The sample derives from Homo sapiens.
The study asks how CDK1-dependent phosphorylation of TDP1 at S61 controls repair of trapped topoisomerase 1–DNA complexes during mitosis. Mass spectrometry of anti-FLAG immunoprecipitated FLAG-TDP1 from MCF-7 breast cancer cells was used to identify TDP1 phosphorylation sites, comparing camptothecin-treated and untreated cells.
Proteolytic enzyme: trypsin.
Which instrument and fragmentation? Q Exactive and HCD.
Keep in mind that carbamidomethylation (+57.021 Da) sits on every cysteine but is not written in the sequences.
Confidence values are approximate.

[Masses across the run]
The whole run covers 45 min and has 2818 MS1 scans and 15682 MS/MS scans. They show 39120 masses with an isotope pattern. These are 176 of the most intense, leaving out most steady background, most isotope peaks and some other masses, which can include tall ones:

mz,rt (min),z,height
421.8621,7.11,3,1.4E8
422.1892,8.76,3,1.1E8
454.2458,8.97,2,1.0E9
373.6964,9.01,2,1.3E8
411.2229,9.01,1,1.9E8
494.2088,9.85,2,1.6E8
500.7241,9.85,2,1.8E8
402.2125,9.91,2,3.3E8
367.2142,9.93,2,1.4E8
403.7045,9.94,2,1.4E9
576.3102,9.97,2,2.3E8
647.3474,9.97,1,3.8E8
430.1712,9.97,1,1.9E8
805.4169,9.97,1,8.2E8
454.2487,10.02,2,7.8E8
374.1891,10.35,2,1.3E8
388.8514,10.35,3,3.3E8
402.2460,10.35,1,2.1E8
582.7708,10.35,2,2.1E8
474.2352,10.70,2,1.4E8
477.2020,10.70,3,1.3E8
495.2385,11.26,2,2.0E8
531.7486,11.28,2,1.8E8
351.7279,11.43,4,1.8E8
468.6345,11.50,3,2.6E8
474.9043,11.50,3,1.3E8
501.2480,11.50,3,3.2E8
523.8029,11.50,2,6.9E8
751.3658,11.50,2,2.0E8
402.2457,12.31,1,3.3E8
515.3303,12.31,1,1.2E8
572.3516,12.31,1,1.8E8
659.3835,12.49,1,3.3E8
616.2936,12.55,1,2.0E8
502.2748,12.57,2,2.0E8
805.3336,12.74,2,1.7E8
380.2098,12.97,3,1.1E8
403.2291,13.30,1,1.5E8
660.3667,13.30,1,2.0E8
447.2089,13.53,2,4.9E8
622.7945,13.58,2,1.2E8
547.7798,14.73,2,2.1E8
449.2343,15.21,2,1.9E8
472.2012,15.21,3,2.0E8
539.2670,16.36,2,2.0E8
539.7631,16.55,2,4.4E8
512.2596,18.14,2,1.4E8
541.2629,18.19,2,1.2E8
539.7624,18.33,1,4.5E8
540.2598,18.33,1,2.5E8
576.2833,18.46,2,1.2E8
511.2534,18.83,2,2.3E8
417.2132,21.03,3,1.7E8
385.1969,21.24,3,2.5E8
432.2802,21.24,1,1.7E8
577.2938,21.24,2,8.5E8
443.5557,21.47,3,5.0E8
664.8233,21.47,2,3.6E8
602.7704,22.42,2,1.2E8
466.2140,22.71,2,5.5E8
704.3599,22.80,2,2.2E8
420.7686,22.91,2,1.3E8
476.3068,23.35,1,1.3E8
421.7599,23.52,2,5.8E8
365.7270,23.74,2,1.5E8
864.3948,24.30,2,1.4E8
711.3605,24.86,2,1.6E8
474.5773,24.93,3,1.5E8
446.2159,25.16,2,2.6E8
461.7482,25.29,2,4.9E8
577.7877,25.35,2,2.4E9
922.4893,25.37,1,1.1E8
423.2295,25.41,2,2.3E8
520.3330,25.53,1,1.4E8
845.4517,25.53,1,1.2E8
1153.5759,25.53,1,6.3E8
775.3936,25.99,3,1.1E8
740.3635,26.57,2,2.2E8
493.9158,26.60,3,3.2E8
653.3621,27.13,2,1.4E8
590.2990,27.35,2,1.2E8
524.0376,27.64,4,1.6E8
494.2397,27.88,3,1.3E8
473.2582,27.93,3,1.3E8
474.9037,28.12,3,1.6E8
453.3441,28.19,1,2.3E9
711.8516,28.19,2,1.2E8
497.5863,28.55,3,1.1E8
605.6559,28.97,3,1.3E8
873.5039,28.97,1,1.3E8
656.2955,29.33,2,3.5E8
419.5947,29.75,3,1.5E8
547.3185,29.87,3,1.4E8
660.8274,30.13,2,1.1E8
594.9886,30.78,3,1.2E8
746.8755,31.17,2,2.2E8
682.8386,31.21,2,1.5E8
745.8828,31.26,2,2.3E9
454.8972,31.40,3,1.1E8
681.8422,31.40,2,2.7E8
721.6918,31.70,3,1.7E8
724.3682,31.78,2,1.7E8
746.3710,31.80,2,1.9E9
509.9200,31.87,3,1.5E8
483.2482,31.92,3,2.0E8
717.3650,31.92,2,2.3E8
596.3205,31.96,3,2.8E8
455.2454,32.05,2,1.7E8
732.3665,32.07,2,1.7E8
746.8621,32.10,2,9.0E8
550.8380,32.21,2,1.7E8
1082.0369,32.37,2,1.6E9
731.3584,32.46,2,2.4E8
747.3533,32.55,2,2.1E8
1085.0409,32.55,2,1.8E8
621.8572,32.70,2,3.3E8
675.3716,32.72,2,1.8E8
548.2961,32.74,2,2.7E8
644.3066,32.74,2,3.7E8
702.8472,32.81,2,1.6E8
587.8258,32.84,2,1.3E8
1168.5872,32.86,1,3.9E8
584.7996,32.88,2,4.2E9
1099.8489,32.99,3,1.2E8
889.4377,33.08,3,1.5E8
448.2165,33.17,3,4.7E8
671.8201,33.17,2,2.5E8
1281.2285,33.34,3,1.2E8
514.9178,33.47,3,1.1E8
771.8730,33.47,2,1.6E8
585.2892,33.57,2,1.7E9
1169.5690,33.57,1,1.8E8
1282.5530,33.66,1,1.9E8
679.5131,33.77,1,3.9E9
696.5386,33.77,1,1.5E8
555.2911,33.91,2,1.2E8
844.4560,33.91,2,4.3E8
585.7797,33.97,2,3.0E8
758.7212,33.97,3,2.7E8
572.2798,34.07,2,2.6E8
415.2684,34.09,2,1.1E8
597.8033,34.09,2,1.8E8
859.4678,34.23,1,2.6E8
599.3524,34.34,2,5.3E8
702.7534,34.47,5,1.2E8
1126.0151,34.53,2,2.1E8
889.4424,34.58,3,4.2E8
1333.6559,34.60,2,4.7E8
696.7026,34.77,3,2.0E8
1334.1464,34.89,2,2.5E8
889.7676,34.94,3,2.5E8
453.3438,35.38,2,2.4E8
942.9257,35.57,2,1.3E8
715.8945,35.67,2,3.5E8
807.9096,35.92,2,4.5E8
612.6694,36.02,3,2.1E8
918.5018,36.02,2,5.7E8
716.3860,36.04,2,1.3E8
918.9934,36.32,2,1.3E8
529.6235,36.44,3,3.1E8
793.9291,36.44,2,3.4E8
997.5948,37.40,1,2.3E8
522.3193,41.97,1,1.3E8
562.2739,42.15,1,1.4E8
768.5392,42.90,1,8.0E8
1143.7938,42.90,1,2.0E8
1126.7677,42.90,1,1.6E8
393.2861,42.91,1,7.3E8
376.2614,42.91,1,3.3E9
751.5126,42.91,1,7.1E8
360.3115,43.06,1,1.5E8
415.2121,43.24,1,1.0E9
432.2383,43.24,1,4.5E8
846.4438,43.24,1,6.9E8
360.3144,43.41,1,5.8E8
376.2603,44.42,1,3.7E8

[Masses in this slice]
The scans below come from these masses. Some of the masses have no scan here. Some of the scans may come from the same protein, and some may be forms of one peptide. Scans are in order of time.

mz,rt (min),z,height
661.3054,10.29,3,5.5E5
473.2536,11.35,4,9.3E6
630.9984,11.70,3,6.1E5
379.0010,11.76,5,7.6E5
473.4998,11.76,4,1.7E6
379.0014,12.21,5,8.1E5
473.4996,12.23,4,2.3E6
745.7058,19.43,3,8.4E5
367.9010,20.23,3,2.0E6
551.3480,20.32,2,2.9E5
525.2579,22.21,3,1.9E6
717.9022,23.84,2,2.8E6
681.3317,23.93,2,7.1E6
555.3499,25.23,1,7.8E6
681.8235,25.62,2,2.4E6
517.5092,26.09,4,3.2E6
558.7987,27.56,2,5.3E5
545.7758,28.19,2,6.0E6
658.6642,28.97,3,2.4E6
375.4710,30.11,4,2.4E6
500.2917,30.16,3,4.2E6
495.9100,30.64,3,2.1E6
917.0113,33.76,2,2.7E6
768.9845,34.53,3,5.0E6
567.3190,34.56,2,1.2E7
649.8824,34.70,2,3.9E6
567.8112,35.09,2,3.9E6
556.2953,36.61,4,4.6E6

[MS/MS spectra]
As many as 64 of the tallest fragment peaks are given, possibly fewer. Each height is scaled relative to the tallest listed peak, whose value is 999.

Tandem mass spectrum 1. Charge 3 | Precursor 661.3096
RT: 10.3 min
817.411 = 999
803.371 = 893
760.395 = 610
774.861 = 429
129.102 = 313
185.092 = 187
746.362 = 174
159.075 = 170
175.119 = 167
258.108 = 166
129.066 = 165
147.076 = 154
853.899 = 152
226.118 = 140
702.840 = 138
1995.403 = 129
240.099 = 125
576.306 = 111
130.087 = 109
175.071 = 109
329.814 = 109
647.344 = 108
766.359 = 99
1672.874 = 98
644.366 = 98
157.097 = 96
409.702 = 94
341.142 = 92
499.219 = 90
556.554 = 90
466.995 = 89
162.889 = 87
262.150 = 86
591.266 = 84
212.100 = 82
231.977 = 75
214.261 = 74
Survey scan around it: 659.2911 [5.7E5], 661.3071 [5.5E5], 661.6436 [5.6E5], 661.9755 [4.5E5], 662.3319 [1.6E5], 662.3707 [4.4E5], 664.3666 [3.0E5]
Top hit: SSTTGGSSEENKGPSGSAVSR (prob. 0.99)
Source protein: DNA ligase 3 (LIG3, P49916)
Fragment matches: y_1 (175.119); y_2 (262.150); y_6 (576.306); y_8 (760.395); y_9 (817.411); y_14 2+ (702.840); y_15 2+ (746.362); y_16 2+ (774.861); y_17 2+ (803.371); y_18 2+ (853.899); b_2 (175.071); y_16-NH3 2+ (766.359); b_3-H2O (258.108); a_2 (147.076); internal PS-CO (157.097); internal TG (159.075); internal PS (185.092)

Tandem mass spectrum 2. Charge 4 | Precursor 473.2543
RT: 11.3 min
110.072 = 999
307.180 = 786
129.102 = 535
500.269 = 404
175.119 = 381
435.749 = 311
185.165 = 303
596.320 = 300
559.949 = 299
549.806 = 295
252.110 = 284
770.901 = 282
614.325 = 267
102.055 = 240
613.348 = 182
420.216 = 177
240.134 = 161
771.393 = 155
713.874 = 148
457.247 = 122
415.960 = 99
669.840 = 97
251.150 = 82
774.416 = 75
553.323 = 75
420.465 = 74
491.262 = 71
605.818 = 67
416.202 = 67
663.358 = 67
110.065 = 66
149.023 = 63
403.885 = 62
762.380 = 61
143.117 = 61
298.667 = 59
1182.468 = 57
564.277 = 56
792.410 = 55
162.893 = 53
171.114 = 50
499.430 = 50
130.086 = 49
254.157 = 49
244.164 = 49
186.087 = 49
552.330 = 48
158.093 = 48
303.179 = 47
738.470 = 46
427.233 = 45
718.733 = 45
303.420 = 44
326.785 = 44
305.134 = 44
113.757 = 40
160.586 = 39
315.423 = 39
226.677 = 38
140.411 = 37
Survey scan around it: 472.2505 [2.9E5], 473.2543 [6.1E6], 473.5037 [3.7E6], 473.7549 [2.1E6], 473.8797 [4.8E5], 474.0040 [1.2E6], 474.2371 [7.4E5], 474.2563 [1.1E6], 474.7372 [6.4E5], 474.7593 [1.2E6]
Top hit: VLHNAQEVEKEPGQRR (prob. 0.99)
Source protein: DNA ligase 3 (LIG3, P49916)
Fragment matches: y_1 (175.119); y_5 (613.348); y_5 2+ (307.180); y_7 2+ (435.749); y_8 2+ (500.269); y_9 2+ (549.806); y_10 2+ (614.325); y_12 2+ (713.874); y_13 2+ (770.901); y_14 3+ (559.949); y_14 4+ (420.216); b_6 (663.358); b_7 (792.410); y_1-NH3 (158.093); y_5-NH3 (596.320); y_5-NH3 2+ (298.667); y_7-NH3 2+ (427.233); y_8-H2O 2+ (491.262); y_10-NH3 2+ (605.818); y_11-NH3 2+ (669.840); y_13-NH3 2+ (762.380); b_14-H2O 2+ (771.393); a_2 (185.165); internal NA (186.087); internal LH (251.150); internal HN (252.110); immonium E (102.055); immonium H (110.072); y_14 4+ isotope (420.465)

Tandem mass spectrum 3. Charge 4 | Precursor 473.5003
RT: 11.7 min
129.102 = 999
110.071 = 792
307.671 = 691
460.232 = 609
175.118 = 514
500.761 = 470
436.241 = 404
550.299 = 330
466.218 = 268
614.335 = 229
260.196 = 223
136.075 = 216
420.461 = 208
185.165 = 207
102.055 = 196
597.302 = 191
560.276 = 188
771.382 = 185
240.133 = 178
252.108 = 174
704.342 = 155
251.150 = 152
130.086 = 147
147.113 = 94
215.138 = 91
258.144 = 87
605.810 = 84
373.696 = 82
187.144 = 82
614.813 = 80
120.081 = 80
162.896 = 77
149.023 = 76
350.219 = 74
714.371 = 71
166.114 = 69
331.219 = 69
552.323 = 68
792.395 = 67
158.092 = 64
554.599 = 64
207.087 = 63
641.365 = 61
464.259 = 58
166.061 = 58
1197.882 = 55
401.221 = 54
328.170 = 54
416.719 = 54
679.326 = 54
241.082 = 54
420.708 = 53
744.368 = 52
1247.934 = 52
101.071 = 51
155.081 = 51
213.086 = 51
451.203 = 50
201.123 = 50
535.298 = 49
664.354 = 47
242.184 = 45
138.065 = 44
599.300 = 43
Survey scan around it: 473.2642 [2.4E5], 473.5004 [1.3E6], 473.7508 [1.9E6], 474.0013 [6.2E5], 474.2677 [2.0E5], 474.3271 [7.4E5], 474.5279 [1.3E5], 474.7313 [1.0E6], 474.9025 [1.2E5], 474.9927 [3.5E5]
Against scan 2, this peptide measures about 0.98 Da heavier. Recurring here: scan 2's b_7 and y_1. Moved by the same mass, divided by the ion's charge: scan 2's y_5 to 614.335, y_5 2+ to 307.671, y_7 2+ to 436.241, y_8 2+ to 500.761, y_9 2+ to 550.299.
Top hit: VLHNAQEVEKEPGQ[Deamidated]RR (prob. 0.95)
Source protein: DNA ligase 3 (LIG3, P49916)
Fragment matches: y_1 (175.118); y_2 (331.219); y_2 2+ (166.114); y_5 (614.335); y_5 2+ (307.671); y_7 2+ (436.241); y_8 2+ (500.761); y_9 2+ (550.299); y_10 2+ (614.813); y_12 2+ (714.371); y_13 2+ (771.382); y_14 3+ (560.276); y_14 4+ (420.461); b_3 (350.219); b_4 (464.259); b_5 (535.298); b_7 (792.395); y_1-NH3 (158.092); y_5-NH3 (597.302); y_10-H2O 2+ (605.810); a_2 (185.165); internal PG (155.081); internal EK-H2O (240.133); internal LH (251.150); internal HN (252.108); internal EK (258.144); internal HNAQ (451.203); immonium Q (101.071); immonium E (102.055); immonium H (110.071); y_14 4+ isotope (420.708)

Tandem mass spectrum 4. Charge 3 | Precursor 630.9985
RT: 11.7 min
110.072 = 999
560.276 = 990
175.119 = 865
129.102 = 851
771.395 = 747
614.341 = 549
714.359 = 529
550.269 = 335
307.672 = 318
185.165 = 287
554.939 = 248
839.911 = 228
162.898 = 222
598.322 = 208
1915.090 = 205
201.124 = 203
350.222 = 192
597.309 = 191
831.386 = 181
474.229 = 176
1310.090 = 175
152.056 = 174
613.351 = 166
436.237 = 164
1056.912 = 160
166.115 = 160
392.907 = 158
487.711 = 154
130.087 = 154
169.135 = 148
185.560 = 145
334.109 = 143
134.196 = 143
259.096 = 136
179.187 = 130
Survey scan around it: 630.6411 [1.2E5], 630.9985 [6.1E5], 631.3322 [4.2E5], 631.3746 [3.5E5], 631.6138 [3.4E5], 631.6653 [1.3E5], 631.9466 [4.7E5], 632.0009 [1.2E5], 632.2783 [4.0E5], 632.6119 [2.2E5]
Same neutral mass as scan 3, in a different charge state and at about the same time. The peaks in common include scan 3's b_3, y_1, y_2 2+, y_5, y_5 2+, y_7 2+, y_12 2+ and y_13 2+.
Top hit: VLHNAQEVEKEPGQ[Deamidated]RR (prob. 0.85)
Source protein: DNA ligase 3 (LIG3, P49916)
Fragment matches: y_1 (175.119); y_2 2+ (166.115); y_5 (614.341); y_5 2+ (307.672); y_7 2+ (436.237); y_12 2+ (714.359); y_13 2+ (771.395); y_14 2+ (839.911); b_3 (350.222); y_5-NH3 (597.309); a_2 (185.165); immonium H (110.072)

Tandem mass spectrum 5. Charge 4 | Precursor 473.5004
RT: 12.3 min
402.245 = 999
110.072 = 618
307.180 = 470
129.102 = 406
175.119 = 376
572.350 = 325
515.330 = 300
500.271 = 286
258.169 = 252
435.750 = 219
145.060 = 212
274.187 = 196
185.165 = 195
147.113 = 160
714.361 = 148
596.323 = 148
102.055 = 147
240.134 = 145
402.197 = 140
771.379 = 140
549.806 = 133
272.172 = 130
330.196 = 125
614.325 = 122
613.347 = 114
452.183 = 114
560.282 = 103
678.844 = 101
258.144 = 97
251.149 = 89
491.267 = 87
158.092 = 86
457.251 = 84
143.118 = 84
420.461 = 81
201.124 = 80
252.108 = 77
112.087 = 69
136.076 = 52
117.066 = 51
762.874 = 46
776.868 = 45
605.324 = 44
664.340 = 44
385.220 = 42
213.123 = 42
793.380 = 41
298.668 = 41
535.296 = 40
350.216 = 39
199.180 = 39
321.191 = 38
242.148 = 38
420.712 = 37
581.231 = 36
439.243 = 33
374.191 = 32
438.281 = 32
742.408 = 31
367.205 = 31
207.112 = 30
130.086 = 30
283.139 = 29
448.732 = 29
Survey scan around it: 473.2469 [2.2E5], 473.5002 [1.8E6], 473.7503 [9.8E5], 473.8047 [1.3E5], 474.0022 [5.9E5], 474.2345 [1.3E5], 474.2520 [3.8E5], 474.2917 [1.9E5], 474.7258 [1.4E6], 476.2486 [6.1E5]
Same precursor as scan 3. A modification may sit on another residue here, which would move the fragments between the two sites. The peaks in common include scan 3's b_3, b_5, y_1, y_12 2+, y_13 2+, y_14 3+ and y_14 4+.
Top hit: VLHNAQ[Deamidated]EVEKEPGQRR (prob. 0.99)
Source protein: DNA ligase 3 (LIG3, P49916)
Fragment matches: y_1 (175.119); y_5 (613.347); y_5 2+ (307.180); y_6 (742.408); y_7 2+ (435.750); y_8 2+ (500.271); y_9 2+ (549.806); y_10 2+ (614.325); y_11 2+ (678.844); y_12 2+ (714.361); y_13 2+ (771.379); y_14 3+ (560.282); y_14 4+ (420.461); y_15 4+ (448.732); b_3 (350.216); b_5 (535.296); b_6 (664.340); b_7 (793.380); y_1-NH3 (158.092); y_5-NH3 (596.323); y_5-NH3 2+ (298.668); y_8-H2O 2+ (491.267); y_10-H2O 2+ (605.324); y_13-NH3 2+ (762.874); a_2 (185.165); internal EK-H2O (240.134); internal LH (251.149); internal HN (252.108); internal EK (258.144); internal PGQ (283.139); internal PGQR (439.243); immonium E (102.055); immonium H (110.072); immonium R-NH3 (112.087); y_14 4+ isotope (420.712)

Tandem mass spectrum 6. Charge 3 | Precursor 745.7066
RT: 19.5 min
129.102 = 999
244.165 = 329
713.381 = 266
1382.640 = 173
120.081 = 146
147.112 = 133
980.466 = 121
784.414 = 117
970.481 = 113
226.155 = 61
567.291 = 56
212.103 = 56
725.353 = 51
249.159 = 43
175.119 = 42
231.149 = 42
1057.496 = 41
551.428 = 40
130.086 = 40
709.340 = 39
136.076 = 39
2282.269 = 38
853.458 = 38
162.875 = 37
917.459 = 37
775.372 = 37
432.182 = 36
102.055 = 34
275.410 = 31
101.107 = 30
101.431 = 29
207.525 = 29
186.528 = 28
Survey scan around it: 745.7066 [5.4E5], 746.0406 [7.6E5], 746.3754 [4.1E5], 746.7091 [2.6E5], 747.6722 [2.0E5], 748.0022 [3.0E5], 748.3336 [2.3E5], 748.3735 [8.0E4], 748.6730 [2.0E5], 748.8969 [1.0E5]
Top hit: KFSGFSAKPNNSGEAPSSPTPK (prob. 0.90)
Source protein: DNA ligase 3 (LIG3, P49916)
Fragment matches: y_1 (147.112); y_2 (244.165); y_7 (713.381); y_8 (784.414); y_10 (970.481); y_11 (1057.496); y_14 (1382.640); y_20 2+ (980.466); b_5 (567.291); b_7 (725.353); b_8 (853.458); y_1-H2O (129.102); y_1-NH3 (130.086); y_2-H2O (226.155); a_1 (101.107); internal PN (212.103); immonium E (102.055); immonium F (120.081)

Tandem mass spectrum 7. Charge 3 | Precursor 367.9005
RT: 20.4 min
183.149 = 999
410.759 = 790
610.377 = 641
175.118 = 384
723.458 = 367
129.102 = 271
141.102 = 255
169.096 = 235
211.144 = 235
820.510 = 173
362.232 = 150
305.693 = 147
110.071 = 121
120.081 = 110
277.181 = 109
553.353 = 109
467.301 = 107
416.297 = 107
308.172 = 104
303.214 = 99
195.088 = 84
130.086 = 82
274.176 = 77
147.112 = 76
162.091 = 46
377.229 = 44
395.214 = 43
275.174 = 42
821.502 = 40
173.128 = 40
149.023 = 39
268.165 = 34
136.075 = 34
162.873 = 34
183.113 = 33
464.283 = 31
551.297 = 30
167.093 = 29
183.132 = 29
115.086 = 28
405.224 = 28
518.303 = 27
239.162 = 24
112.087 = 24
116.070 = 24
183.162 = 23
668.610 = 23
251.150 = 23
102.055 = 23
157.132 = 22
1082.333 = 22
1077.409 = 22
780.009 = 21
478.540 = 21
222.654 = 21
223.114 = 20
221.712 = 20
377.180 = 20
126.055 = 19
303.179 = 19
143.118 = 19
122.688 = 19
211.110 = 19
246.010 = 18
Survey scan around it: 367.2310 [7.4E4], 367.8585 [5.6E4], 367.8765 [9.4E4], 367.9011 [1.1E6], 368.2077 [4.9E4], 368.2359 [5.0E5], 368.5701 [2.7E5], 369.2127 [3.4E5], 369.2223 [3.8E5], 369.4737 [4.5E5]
Top hit: APLPLGHIKR (prob. 0.99)
Source protein: Leukotriene A-4 hydrolase (LTA4H, P09960)
Fragment matches: y_1 (175.118); y_2 (303.214); y_3 (416.297); y_4 (553.353); y_4 2+ (277.181); y_5 (610.377); y_5 2+ (305.693); y_6 (723.458); y_6 2+ (362.232); y_7 (820.510); y_7 2+ (410.759); y_7 3+ (274.176); y_8 2+ (467.301); b_2 (169.096); a_2 (141.102); internal GH-CO (167.093); internal PL-CO (183.149); internal GH (195.088); internal PL (211.144); internal HI (251.150); internal PLG (268.165); internal LGH (308.172); internal PLGH (405.224); internal PLGHI (518.303); immonium H (110.071); immonium R-NH3 (112.087)

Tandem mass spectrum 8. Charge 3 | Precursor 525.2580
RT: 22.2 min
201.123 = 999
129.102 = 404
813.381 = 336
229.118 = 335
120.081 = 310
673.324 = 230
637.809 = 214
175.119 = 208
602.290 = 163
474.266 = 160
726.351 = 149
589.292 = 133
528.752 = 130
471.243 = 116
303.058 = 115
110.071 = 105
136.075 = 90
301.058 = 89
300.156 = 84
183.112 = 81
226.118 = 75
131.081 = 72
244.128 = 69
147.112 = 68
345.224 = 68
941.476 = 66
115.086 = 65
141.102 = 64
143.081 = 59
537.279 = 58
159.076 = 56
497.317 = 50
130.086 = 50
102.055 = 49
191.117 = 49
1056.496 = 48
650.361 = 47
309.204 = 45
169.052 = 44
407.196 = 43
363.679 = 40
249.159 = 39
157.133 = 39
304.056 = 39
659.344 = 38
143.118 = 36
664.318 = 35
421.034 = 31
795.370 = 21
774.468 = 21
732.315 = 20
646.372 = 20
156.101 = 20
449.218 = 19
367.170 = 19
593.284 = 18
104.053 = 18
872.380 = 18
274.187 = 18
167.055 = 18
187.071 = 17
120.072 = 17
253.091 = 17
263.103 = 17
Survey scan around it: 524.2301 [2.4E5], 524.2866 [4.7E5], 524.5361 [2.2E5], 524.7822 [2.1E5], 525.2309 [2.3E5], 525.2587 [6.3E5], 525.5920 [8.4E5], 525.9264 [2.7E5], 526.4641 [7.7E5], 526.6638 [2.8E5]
Top hit: DLAAFDKSHDQ[Deamidated]AVR (prob. 0.99)
Source protein: Leukotriene A-4 hydrolase (LTA4H, P09960)
Fragment matches: y_1 (175.119); y_2 (274.187); y_3 (345.224); y_4 (474.266); y_5 (589.292); y_6 (726.351); y_6 2+ (363.679); y_7 (813.381); y_7 2+ (407.196); y_8 (941.476); y_8 2+ (471.243); y_9 (1056.496); y_9 2+ (528.752); y_10 2+ (602.290); y_11 2+ (637.809); y_12 2+ (673.324); y_12 3+ (449.218); b_2 (229.118); b_3 (300.156); y_7-H2O (795.370); y_10-H2O 2+ (593.284); y_12-H2O 2+ (664.318); a_2 (201.123); internal AA-CO (115.086); internal AA (143.081); internal DK (244.128); internal HD (253.091); internal FD (263.103); immonium H (110.071); immonium F (120.081)

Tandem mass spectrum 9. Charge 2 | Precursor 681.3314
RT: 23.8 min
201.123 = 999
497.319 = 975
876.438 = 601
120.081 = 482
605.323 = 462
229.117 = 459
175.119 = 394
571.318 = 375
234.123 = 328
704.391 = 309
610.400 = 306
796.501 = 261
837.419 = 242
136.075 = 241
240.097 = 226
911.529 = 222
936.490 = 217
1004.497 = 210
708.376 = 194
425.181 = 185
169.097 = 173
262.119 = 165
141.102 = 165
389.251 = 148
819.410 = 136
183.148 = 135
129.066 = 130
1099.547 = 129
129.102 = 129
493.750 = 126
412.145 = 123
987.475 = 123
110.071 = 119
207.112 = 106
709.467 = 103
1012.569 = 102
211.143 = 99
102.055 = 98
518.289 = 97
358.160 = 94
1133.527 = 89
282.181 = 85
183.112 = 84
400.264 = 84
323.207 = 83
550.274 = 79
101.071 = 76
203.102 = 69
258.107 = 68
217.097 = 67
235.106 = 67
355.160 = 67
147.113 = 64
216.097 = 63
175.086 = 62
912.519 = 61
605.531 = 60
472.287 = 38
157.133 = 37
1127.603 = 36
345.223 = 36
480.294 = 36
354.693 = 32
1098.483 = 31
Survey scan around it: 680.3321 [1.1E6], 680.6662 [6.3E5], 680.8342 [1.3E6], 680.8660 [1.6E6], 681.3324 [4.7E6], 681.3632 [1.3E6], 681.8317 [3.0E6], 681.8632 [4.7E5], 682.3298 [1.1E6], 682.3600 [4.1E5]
Top hit: DLEQGDVSETIR (prob. 0.99)
Source protein: DNA ligase 3 (LIG3, P49916)
Fragment matches: y_1 (175.119); y_3 (389.251); y_4 (518.289); y_5 (605.323); y_6 (704.391); y_7 (819.410); y_8 (876.438); y_9 (1004.497); b_2 (229.117); b_3 (358.160); y_9-NH3 (987.475); y_9-H2O 2+ (493.750); a_2 (201.123); immonium Q (101.071); immonium E (102.055)
Another precursor seems to contribute: FSNTDSVLPPKR (2+, m/z 680.86): b_2 (235.106); y_3 (400.264); y_4 (497.319); y_5 (610.400); y_6 (709.467); y_7 (796.501); y_8 (911.529); y_9 (1012.569)

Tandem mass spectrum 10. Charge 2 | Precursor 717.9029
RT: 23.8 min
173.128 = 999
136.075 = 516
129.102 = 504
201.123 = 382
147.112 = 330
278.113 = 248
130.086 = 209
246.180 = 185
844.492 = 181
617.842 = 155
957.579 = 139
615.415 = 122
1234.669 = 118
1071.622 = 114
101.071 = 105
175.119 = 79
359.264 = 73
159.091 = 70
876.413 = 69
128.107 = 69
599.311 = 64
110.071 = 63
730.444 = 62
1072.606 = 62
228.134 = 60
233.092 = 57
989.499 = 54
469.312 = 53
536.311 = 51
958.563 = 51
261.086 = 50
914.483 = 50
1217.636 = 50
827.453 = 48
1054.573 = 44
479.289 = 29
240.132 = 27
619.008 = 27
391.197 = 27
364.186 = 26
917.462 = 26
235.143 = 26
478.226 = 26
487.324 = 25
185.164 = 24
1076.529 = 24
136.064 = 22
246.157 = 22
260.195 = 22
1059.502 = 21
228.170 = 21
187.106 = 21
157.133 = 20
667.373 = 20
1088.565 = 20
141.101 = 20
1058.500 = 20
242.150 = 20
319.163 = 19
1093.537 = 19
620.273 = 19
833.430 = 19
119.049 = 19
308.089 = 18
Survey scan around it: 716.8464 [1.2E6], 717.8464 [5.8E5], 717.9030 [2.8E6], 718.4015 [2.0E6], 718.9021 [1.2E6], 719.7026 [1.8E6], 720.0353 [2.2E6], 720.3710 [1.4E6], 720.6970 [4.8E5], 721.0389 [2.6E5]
Top hit: TVYNLNDKQIVK (prob. 0.99)
Source protein: DNA ligase 3 (LIG3, P49916)
Fragment matches: y_1 (147.112); y_2 (246.180); y_3 (359.264); y_4 (487.324); y_5 (615.415); y_6 (730.444); y_7 (844.492); y_8 (957.579); y_8 2+ (479.289); y_9 (1071.622); y_9 2+ (536.311); y_10 (1234.669); y_10 2+ (617.842); y_11 2+ (667.373); b_2 (201.123); b_3 (364.186); b_4 (478.226); b_9 (1076.529); y_1-H2O (129.102); y_1-NH3 (130.086); y_2-H2O (228.170); y_4-H2O (469.312); y_7-NH3 (827.453); y_9-NH3 (1054.573); y_10-NH3 (1217.636); b_9-NH3 (1059.502); a_2 (173.128); internal NL (228.134); internal QI (242.150); internal YN (278.113); internal YNL (391.197); immonium Q (101.071); immonium Y (136.075)

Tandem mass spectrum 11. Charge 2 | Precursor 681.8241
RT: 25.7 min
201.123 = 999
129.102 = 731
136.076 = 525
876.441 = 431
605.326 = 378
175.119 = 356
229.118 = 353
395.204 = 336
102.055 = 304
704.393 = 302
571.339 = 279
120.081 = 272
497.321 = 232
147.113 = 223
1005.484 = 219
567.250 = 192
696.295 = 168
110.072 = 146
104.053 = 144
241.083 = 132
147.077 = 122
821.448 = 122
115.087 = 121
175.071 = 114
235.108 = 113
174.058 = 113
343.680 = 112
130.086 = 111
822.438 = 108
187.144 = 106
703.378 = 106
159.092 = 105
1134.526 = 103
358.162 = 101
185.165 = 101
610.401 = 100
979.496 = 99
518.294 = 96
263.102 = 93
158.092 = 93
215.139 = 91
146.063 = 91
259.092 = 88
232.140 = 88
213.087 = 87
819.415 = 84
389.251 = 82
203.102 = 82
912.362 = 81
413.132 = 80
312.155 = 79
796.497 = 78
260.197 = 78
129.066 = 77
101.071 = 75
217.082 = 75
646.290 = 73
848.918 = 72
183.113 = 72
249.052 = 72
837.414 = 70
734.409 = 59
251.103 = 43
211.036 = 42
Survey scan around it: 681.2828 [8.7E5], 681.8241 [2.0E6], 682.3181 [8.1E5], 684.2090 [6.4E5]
Relative to scan 9, this peptide measures about 0.99 Da heavier. The peaks in common include that scan's b_3, y_1, y_3, y_4, y_5, y_6, y_7 and y_8. Moved by the same mass: scan 9's y_9 to 1005.484.
Top hit: DLEQ[Deamidated]GDVSETIR (prob. 0.99)
Source protein: DNA ligase 3 (LIG3, P49916)
Fragment matches: y_1 (175.119); y_3 (389.251); y_4 (518.294); y_5 (605.326); y_6 (704.393); y_7 (819.415); y_8 (876.441); y_9 (1005.484); y_10 (1134.526); b_2 (229.118); b_3 (358.162); y_1-NH3 (158.092); a_2 (201.123); immonium E (102.055)

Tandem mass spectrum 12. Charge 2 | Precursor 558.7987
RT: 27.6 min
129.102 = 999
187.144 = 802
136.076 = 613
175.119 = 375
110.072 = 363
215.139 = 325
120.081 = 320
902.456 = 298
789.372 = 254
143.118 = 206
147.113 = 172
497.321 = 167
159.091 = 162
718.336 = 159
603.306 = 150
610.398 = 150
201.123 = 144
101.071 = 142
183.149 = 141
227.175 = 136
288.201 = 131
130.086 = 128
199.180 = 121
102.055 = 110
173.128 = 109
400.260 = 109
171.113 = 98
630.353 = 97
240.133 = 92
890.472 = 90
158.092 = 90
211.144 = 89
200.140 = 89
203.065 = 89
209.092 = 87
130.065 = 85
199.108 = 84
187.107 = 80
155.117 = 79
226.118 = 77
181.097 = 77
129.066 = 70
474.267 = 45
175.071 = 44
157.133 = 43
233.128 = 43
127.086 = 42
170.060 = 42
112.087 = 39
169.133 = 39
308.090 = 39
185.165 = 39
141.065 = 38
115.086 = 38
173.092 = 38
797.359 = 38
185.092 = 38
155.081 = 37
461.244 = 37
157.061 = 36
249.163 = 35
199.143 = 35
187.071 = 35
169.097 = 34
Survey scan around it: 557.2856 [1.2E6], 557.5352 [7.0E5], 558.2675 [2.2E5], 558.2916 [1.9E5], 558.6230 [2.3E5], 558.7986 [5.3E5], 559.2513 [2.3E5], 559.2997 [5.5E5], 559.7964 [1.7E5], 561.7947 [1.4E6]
Top hit: TLLADQ[Deamidated]GEIR (prob. 0.99)
Source protein: Metastasis-associated protein MTA2 (MTA2, O94776)
Fragment matches: y_1 (175.119); y_2 (288.201); y_4 (474.267); y_5 (603.306); y_6 (718.336); y_7 (789.372); y_8 (902.456); b_2 (215.139); y_1-NH3 (158.092); a_2 (187.144); immonium E (102.055); immonium R-NH3 (112.087)

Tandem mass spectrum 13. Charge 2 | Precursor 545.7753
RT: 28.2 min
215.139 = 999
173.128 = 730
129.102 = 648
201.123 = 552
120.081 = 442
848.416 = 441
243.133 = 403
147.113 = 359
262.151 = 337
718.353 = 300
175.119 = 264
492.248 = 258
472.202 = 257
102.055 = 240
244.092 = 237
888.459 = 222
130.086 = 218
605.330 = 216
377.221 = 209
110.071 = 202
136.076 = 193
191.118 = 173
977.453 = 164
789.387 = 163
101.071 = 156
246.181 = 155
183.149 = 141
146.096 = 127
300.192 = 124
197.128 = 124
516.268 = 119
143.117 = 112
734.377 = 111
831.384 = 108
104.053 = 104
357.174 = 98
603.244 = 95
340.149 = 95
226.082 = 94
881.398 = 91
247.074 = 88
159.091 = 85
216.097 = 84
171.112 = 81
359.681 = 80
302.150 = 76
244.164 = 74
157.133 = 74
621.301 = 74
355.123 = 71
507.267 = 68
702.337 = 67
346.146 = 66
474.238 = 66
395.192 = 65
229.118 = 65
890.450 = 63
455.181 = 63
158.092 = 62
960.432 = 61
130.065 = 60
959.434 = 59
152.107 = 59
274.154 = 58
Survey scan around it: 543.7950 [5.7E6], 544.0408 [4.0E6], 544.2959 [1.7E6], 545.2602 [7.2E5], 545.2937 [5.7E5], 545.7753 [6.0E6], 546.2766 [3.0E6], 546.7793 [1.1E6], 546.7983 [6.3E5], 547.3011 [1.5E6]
Top hit: LQ[Deamidated]NELDMVK (prob. 0.99)
Source protein: DNA ligase 3 (LIG3, P49916)
Fragment matches: y_1 (147.113); y_2 (246.181); y_3 (377.221); y_4 (492.248); y_5 (605.330); y_6 (734.377); y_7 (848.416); y_8 (977.453); b_2 (243.133); b_3 (357.174); y_1-H2O (129.102); y_1-NH3 (130.086); y_4-H2O (474.238); y_7-NH3 (831.384); y_8-NH3 (960.432); b_3-NH3 (340.149); a_2 (215.139); internal NELD (472.202); immonium E (102.055); immonium M (104.053)

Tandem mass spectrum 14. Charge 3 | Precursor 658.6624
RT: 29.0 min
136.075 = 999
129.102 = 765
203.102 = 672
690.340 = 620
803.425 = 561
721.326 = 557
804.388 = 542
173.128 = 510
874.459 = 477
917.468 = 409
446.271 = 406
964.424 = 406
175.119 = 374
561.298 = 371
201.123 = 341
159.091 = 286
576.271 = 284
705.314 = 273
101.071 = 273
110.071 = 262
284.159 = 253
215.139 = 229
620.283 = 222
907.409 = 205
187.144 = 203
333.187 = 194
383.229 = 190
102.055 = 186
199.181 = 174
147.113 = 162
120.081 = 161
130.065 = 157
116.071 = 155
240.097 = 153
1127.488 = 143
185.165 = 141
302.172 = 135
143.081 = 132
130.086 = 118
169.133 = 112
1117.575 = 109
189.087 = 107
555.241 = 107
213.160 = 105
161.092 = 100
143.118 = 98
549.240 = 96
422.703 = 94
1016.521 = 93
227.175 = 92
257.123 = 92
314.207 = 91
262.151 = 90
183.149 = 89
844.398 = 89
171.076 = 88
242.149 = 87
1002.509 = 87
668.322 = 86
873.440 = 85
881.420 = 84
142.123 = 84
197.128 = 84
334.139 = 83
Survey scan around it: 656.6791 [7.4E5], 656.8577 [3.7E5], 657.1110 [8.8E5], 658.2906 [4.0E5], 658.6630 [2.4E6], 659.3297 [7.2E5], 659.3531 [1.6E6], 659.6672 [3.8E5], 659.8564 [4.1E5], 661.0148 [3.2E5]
Top hit: LTKEDEQQQALQ[Deamidated]DIASR (prob. 0.99)
Source protein: DNA ligase 3 (LIG3, P49916)
Fragment matches: y_1 (175.119); y_2 (262.151); y_3 (333.187); y_4 (446.271); y_5 (561.298); y_6 (690.340); y_7 (803.425); y_8 (874.459); b_2 (215.139); b_7 (844.398); b_7 2+ (422.703); b_2-H2O (197.128); a_2 (187.144); immonium Q (101.071); immonium E (102.055)

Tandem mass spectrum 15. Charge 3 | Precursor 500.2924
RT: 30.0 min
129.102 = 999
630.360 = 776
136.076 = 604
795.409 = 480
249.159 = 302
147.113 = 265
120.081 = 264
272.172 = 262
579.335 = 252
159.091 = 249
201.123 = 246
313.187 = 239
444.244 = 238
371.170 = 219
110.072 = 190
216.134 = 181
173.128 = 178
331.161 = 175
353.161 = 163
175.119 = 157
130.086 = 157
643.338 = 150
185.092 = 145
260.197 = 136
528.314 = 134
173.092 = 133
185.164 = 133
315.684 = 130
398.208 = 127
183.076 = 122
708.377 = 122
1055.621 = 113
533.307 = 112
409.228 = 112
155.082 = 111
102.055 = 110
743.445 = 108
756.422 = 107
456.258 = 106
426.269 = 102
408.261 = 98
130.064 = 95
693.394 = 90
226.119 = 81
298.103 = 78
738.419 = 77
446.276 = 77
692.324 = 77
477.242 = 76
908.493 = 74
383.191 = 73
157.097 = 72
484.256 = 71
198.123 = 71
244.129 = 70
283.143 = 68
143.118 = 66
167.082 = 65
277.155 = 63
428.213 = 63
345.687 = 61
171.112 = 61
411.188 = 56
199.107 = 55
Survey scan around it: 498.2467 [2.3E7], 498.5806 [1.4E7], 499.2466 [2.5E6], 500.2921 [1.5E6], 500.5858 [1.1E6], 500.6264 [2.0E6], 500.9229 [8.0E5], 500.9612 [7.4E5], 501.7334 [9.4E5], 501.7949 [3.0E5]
Top hit: ISKDPSKIPSWLK (prob. 0.99)
Source protein: DNA ligase 3 (LIG3, P49916)
Fragment matches: y_1 (147.113); y_2 (260.197); y_3 (446.276); y_4 (533.307); y_5 (630.360); y_5 2+ (315.684); y_6 (743.445); y_9 (1055.621); y_9 2+ (528.314); y_12 2+ (693.394); b_2 (201.123); b_4 (444.244); b_7 (756.422); y_1-H2O (129.102); y_1-NH3 (130.086); b_7-H2O (738.419); a_2 (173.128); internal PSK (313.187); internal SKD (331.161); internal PSW-H2O (353.161); internal PSW (371.170); internal PSKI (426.269); internal SKDP (428.213); internal IPSW (484.256); immonium W (159.091)

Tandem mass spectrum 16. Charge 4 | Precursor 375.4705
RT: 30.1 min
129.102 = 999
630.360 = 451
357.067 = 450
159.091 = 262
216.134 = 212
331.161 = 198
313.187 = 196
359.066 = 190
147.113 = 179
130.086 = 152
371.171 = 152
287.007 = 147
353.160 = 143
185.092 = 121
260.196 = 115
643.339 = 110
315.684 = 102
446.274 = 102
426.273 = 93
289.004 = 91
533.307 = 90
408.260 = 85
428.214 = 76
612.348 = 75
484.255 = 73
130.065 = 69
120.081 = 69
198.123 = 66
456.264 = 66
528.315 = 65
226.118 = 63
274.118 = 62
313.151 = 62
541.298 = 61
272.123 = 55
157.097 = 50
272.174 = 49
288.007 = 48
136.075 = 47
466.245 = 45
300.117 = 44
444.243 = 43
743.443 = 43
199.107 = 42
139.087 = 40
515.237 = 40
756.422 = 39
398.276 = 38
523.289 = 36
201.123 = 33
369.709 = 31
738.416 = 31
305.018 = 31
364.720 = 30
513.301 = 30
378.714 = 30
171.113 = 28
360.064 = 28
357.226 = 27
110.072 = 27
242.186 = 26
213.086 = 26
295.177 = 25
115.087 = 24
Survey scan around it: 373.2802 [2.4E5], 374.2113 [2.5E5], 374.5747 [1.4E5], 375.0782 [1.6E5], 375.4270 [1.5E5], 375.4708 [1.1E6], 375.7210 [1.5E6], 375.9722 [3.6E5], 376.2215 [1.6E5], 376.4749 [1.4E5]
The same neutral mass as scan 15, at another charge and at about the same time. The peaks in common include that scan's y_1, y_2, y_3, y_4, y_5, y_5 2+, y_6 and y_9 2+.
Top hit: ISKDPSKIPSWLK (prob. 0.99)
Source protein: DNA ligase 3 (LIG3, P49916)
Fragment matches: y_1 (147.113); y_2 (260.196); y_3 (446.274); y_4 (533.307); y_5 (630.360); y_5 2+ (315.684); y_6 (743.443); y_9 2+ (528.315); b_2 (201.123); b_4 (444.243); b_5 (541.298); b_7 (756.422); b_7 2+ (378.714); y_1-H2O (129.102); y_1-NH3 (130.086); y_2-H2O (242.186); y_5-H2O (612.348); b_5-H2O (523.289); b_7-H2O (738.416); b_7-H2O 2+ (369.709); a_5 (513.301); internal PSK-H2O (295.177); internal DPS (300.117); internal SKD-H2O (313.151); internal PSK (313.187); internal SKD (331.161); internal PSW-H2O (353.160); internal PSW (371.171); internal PSKI (426.273); internal SKDP (428.214); internal IPSW (484.255); immonium W (159.091)

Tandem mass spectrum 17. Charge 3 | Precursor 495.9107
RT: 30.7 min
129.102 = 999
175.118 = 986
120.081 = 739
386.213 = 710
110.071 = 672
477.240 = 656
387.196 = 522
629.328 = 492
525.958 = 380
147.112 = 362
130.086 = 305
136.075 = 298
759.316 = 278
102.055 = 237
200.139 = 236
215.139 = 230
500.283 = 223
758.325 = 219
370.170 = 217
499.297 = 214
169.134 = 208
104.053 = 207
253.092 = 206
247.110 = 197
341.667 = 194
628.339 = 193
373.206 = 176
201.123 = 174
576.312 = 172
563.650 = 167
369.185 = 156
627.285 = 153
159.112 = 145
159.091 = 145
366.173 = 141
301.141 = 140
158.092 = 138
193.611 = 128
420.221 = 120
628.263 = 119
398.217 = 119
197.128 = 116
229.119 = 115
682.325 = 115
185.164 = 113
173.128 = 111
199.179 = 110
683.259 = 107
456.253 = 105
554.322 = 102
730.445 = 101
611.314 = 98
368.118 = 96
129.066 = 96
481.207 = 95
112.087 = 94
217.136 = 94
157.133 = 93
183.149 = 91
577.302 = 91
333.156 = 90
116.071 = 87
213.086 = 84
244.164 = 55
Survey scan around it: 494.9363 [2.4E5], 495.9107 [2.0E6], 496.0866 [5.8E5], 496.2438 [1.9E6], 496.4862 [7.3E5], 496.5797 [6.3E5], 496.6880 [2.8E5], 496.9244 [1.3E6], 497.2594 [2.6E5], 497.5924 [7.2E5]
Top hit: FLHDNMVEIPN[Deamidated]R (prob. 0.85)
Source protein: DNA ligase 3 (LIG3, P49916)
Fragment matches: y_1 (175.118); y_3 (387.196); y_4 (500.283); y_5 (629.328); b_3 (398.217); b_5 (627.285); b_6 (758.325); y_1-NH3 (158.092); y_3-H2O (369.185); y_3-NH3 (370.170); y_5-H2O (611.314); internal LHD (366.173); immonium E (102.055); immonium M (104.053); immonium H (110.071); immonium R-NH3 (112.087); immonium F (120.081)

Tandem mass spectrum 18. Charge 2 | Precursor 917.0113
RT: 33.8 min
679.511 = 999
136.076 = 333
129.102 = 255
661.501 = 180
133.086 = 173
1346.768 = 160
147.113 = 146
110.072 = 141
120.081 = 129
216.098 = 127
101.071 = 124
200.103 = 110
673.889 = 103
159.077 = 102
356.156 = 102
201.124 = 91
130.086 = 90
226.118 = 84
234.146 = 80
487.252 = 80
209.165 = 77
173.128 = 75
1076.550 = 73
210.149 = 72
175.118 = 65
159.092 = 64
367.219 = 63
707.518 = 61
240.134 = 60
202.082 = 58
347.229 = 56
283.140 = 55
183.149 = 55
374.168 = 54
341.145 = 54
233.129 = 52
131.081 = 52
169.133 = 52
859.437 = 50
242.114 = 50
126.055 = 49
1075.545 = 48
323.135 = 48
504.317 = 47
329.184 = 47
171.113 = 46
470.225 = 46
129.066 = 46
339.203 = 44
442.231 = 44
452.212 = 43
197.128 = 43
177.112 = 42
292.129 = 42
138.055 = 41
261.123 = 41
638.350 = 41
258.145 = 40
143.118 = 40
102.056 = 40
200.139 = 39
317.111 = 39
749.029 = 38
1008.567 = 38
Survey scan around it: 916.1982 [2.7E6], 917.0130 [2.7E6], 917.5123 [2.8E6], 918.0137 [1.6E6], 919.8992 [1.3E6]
Top hit: SATNLPQLKELYQLSK (prob. 0.99)
Source protein: DNA ligase 3 (LIG3, P49916)
Fragment matches: y_1 (147.113); y_2 (234.146); y_3 (347.229); y_5 (638.350); y_8 (1008.567); y_11 (1346.768); y_11 2+ (673.889); b_2 (159.077); b_4 (374.168); b_5 (487.252); y_1-H2O (129.102); y_1-NH3 (130.086); b_3-H2O (242.114); b_4-H2O (356.156); b_5-NH3 (470.225); a_2 (131.081); internal TNL (329.184); internal LPQ (339.203); immonium Q (101.071); immonium E (102.056); immonium Y (136.076)

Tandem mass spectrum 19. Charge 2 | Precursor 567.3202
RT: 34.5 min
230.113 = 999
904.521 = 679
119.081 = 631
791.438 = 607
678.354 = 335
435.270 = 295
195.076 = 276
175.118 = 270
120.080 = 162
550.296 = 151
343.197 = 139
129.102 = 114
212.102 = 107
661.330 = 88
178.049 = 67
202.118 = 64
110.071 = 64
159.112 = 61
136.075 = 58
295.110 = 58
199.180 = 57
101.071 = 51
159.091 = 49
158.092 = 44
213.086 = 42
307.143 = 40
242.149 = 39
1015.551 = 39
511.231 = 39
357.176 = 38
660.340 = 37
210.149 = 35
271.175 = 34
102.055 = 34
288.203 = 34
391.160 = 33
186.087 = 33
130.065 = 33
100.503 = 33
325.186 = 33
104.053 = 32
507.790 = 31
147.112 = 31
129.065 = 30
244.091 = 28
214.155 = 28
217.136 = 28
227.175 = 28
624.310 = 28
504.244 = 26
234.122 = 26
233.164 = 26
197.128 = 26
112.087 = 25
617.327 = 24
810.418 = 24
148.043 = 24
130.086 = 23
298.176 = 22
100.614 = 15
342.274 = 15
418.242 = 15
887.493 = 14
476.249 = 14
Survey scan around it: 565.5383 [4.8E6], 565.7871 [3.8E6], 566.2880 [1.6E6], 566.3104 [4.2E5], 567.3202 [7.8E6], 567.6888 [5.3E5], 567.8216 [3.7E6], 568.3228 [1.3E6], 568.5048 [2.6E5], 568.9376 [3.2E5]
Top hit: TQIIQDFLR (prob. 0.99)
Source protein: DNA ligase 3 (LIG3, P49916)
Fragment matches: y_1 (175.118); y_2 (288.203); y_3 (435.270); y_4 (550.296); y_5 (678.354); y_6 (791.438); y_7 (904.521); b_2 (230.113); b_3 (343.197); y_1-NH3 (158.092); y_2-NH3 (271.175); y_3-NH3 (418.242); y_5-H2O (660.340); y_5-NH3 (661.330); y_7-NH3 (887.493); y_8-NH3 (1015.551); y_8-H2O 2+ (507.790); b_2-H2O (212.102); b_2-NH3 (213.086); b_3-H2O (325.186); a_2 (202.118); internal II-CO (199.180); internal QI-CO (214.155); internal II (227.175); internal QI (242.149); internal QD (244.091); internal IQD (357.176); internal QDF (391.160); internal IQDF (504.244); immonium Q (101.071); immonium R-NH3 (112.087); immonium F (120.080)

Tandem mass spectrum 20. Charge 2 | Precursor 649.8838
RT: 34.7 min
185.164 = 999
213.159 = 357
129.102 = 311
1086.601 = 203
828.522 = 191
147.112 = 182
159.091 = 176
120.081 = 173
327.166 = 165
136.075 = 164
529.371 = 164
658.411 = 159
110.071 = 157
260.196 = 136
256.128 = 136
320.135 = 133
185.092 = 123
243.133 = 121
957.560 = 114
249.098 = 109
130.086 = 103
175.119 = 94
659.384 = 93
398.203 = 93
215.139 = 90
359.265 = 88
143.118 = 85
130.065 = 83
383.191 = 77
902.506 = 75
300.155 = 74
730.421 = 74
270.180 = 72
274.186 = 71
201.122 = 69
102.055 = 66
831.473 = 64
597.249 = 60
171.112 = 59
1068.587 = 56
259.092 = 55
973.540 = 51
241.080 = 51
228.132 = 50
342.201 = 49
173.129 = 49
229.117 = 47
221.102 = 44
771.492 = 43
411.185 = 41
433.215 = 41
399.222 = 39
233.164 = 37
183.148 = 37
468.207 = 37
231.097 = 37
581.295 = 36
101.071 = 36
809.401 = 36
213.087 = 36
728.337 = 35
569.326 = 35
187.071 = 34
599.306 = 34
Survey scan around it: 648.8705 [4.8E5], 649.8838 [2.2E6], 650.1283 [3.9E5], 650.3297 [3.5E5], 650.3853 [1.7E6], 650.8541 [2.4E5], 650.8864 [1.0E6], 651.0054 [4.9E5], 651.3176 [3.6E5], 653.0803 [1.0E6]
Top hit: VIQ[Deamidated]EGLEGLVLK (prob. 0.99)
Source protein: DNA ligase 3 (LIG3, P49916)
Fragment matches: y_1 (147.112); y_2 (260.196); y_3 (359.265); y_5 (529.371); y_6 (658.411); y_7 (771.492); y_8 (828.522); y_9 (957.560); y_10 (1086.601); b_2 (213.159); b_3 (342.201); y_1-H2O (129.102); y_1-NH3 (130.086); y_10-H2O (1068.587); b_8-H2O (809.401); a_2 (185.164); internal GL-CO (143.118); internal GL (171.112); internal EG (187.071); internal IQ[Deamidated]-CO (215.139); internal Q[Deamidated]E-CO (231.097); internal Q[Deamidated]E-H2O (241.080); internal IQ[Deamidated] (243.133); internal Q[Deamidated]E (259.092); internal GLV (270.180); internal EGL (300.155); internal EGLV (399.222); immonium E (102.055)

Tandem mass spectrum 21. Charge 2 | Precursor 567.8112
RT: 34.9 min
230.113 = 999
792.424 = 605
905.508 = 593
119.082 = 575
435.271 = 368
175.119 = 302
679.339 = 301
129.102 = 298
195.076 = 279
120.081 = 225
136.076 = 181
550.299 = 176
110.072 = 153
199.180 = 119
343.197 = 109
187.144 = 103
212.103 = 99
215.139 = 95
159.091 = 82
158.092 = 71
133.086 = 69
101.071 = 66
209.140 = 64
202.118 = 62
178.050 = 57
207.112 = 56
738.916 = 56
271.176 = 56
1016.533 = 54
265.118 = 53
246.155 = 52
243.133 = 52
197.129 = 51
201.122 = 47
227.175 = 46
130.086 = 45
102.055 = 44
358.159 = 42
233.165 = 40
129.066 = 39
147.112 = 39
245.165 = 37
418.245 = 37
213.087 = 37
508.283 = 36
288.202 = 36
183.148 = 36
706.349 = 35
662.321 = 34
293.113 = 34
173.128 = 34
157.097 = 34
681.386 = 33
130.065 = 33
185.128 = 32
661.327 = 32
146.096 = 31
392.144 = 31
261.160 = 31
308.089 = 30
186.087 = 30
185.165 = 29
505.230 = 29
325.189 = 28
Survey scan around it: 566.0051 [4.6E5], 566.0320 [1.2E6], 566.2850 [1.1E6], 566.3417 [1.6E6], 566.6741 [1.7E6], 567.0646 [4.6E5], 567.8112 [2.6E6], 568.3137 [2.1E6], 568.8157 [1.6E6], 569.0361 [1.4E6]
Compared with scan 19, this peptide measures about 0.98 Da heavier. Shared peaks include that scan's b_2, b_3, y_1, y_2, y_3 and y_4. Moved by the same mass: scan 19's y_5 to 679.339, y_6 to 792.424, y_7 to 905.508.
Top hit: TQIIQ[Deamidated]DFLR (prob. 0.99)
Source protein: DNA ligase 3 (LIG3, P49916)
Fragment matches: y_1 (175.119); y_2 (288.202); y_3 (435.271); y_4 (550.299); y_5 (679.339); y_6 (792.424); y_7 (905.508); b_2 (230.113); b_3 (343.197); y_1-NH3 (158.092); y_2-NH3 (271.176); y_3-NH3 (418.245); y_5-H2O (661.327); y_8-NH3 (1016.533); y_8-H2O 2+ (508.283); b_2-H2O (212.103); b_2-NH3 (213.087); b_3-H2O (325.189); a_2 (202.118); internal II-CO (199.180); internal IQ[Deamidated]-CO (215.139); internal II (227.175); internal FL-CO (233.165); internal IQ[Deamidated] (243.133); internal FL (261.160); internal IQ[Deamidated]D (358.159); internal Q[Deamidated]DF (392.144); internal IQ[Deamidated]DF (505.230); immonium Q (101.071); immonium F (120.081)

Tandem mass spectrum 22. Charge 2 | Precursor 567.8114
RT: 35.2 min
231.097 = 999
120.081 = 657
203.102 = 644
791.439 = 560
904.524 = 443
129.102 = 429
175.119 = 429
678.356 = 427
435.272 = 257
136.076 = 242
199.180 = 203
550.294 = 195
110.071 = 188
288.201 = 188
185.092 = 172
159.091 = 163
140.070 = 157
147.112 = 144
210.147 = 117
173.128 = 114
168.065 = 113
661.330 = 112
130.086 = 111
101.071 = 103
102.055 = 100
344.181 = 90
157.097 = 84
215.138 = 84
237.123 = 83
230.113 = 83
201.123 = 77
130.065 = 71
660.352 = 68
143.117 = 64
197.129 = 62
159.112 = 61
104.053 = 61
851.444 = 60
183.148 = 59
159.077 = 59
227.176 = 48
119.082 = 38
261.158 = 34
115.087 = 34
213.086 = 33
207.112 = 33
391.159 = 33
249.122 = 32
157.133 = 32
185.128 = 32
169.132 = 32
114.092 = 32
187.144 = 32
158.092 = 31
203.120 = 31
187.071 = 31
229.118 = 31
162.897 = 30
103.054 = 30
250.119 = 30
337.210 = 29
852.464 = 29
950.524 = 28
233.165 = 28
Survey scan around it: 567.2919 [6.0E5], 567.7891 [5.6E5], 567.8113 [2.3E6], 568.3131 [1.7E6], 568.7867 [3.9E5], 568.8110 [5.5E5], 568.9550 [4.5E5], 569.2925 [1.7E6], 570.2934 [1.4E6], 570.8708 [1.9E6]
Same precursor as scan 21 and at about the same time. A modification may sit on another residue here, which would move the fragments between the two sites. The peaks in common include that scan's y_1, y_2, y_3 and y_4.
Top hit: TQ[Deamidated]IIQDFLR (prob. 0.99)
Source protein: DNA ligase 3 (LIG3, P49916)
Fragment matches: y_1 (175.119); y_2 (288.201); y_3 (435.272); y_4 (550.294); y_5 (678.356); y_6 (791.439); y_7 (904.524); b_2 (231.097); b_3 (344.181); y_1-NH3 (158.092); y_5-H2O (660.352); y_5-NH3 (661.330); b_2-H2O (213.086); a_2 (203.102); internal II-CO (199.180); internal II (227.176); internal FL-CO (233.165); internal FL (261.158); internal QDF (391.159); immonium Q (101.071); immonium F (120.081)

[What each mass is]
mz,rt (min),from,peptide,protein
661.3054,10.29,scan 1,SSTTGGSSEENKGPSGSAVSR,LIG3
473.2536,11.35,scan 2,VLHNAQEVEKEPGQRR,LIG3
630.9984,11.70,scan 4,VLHNAQEVEKEPGQ[Deamidated]RR,LIG3
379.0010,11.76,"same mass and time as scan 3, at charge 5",VLHNAQEVEKEPGQ[Deamidated]RR,LIG3
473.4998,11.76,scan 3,VLHNAQEVEKEPGQ[Deamidated]RR,LIG3
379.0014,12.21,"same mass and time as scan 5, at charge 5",VLHNAQ[Deamidated]EVEKEPGQRR,LIG3
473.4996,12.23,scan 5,VLHNAQ[Deamidated]EVEKEPGQRR,LIG3
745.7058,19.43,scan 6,KFSGFSAKPNNSGEAPSSPTPK,LIG3
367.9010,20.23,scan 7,APLPLGHIKR,LTA4H
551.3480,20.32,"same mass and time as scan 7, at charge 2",APLPLGHIKR,LTA4H
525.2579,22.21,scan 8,DLAAFDKSHDQ[Deamidated]AVR,LTA4H
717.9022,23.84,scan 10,TVYNLNDKQIVK,LIG3
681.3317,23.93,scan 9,DLEQGDVSETIR,LIG3
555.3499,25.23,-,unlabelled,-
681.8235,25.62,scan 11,DLEQ[Deamidated]GDVSETIR,LIG3
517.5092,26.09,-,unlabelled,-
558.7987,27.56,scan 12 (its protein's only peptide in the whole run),TLLADQ[Deamidated]GEIR,MTA2 (rests on one peptide)
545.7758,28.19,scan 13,LQ[Deamidated]NELDMVK,LIG3
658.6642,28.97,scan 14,LTKEDEQQQALQ[Deamidated]DIASR,LIG3
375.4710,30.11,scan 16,ISKDPSKIPSWLK,LIG3
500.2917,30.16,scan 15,ISKDPSKIPSWLK,LIG3
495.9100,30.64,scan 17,FLHDNMVEIPN[Deamidated]R,LIG3
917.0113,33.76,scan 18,SATNLPQLKELYQLSK,LIG3
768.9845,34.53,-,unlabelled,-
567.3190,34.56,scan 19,TQIIQDFLR,LIG3
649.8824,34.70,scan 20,VIQ[Deamidated]EGLEGLVLK,LIG3
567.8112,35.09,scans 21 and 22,TQIIQ[Deamidated]DFLR,LIG3
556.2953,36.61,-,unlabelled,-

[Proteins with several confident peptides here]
- Scans 1, 2, 3, 4, 5, 6, 9, 10, 11, 13, 14, 15, 16, 17, 18, 19, 20, 21 and 22: 12 peptides of DNA ligase 3 (LIG3, P49916). These scans cover residues 225-246, 283-291, 317-328, 344-355, 387-403, 454-469, 616-627, 649-660, 741-762, 818-833 and 847-867 of its 1009 residues.
- Scans 7 and 8: 2 peptides of Leukotriene A-4 hydrolase (LTA4H, P09960). These scans cover residues 511-520 and 574-587 of its 611 residues.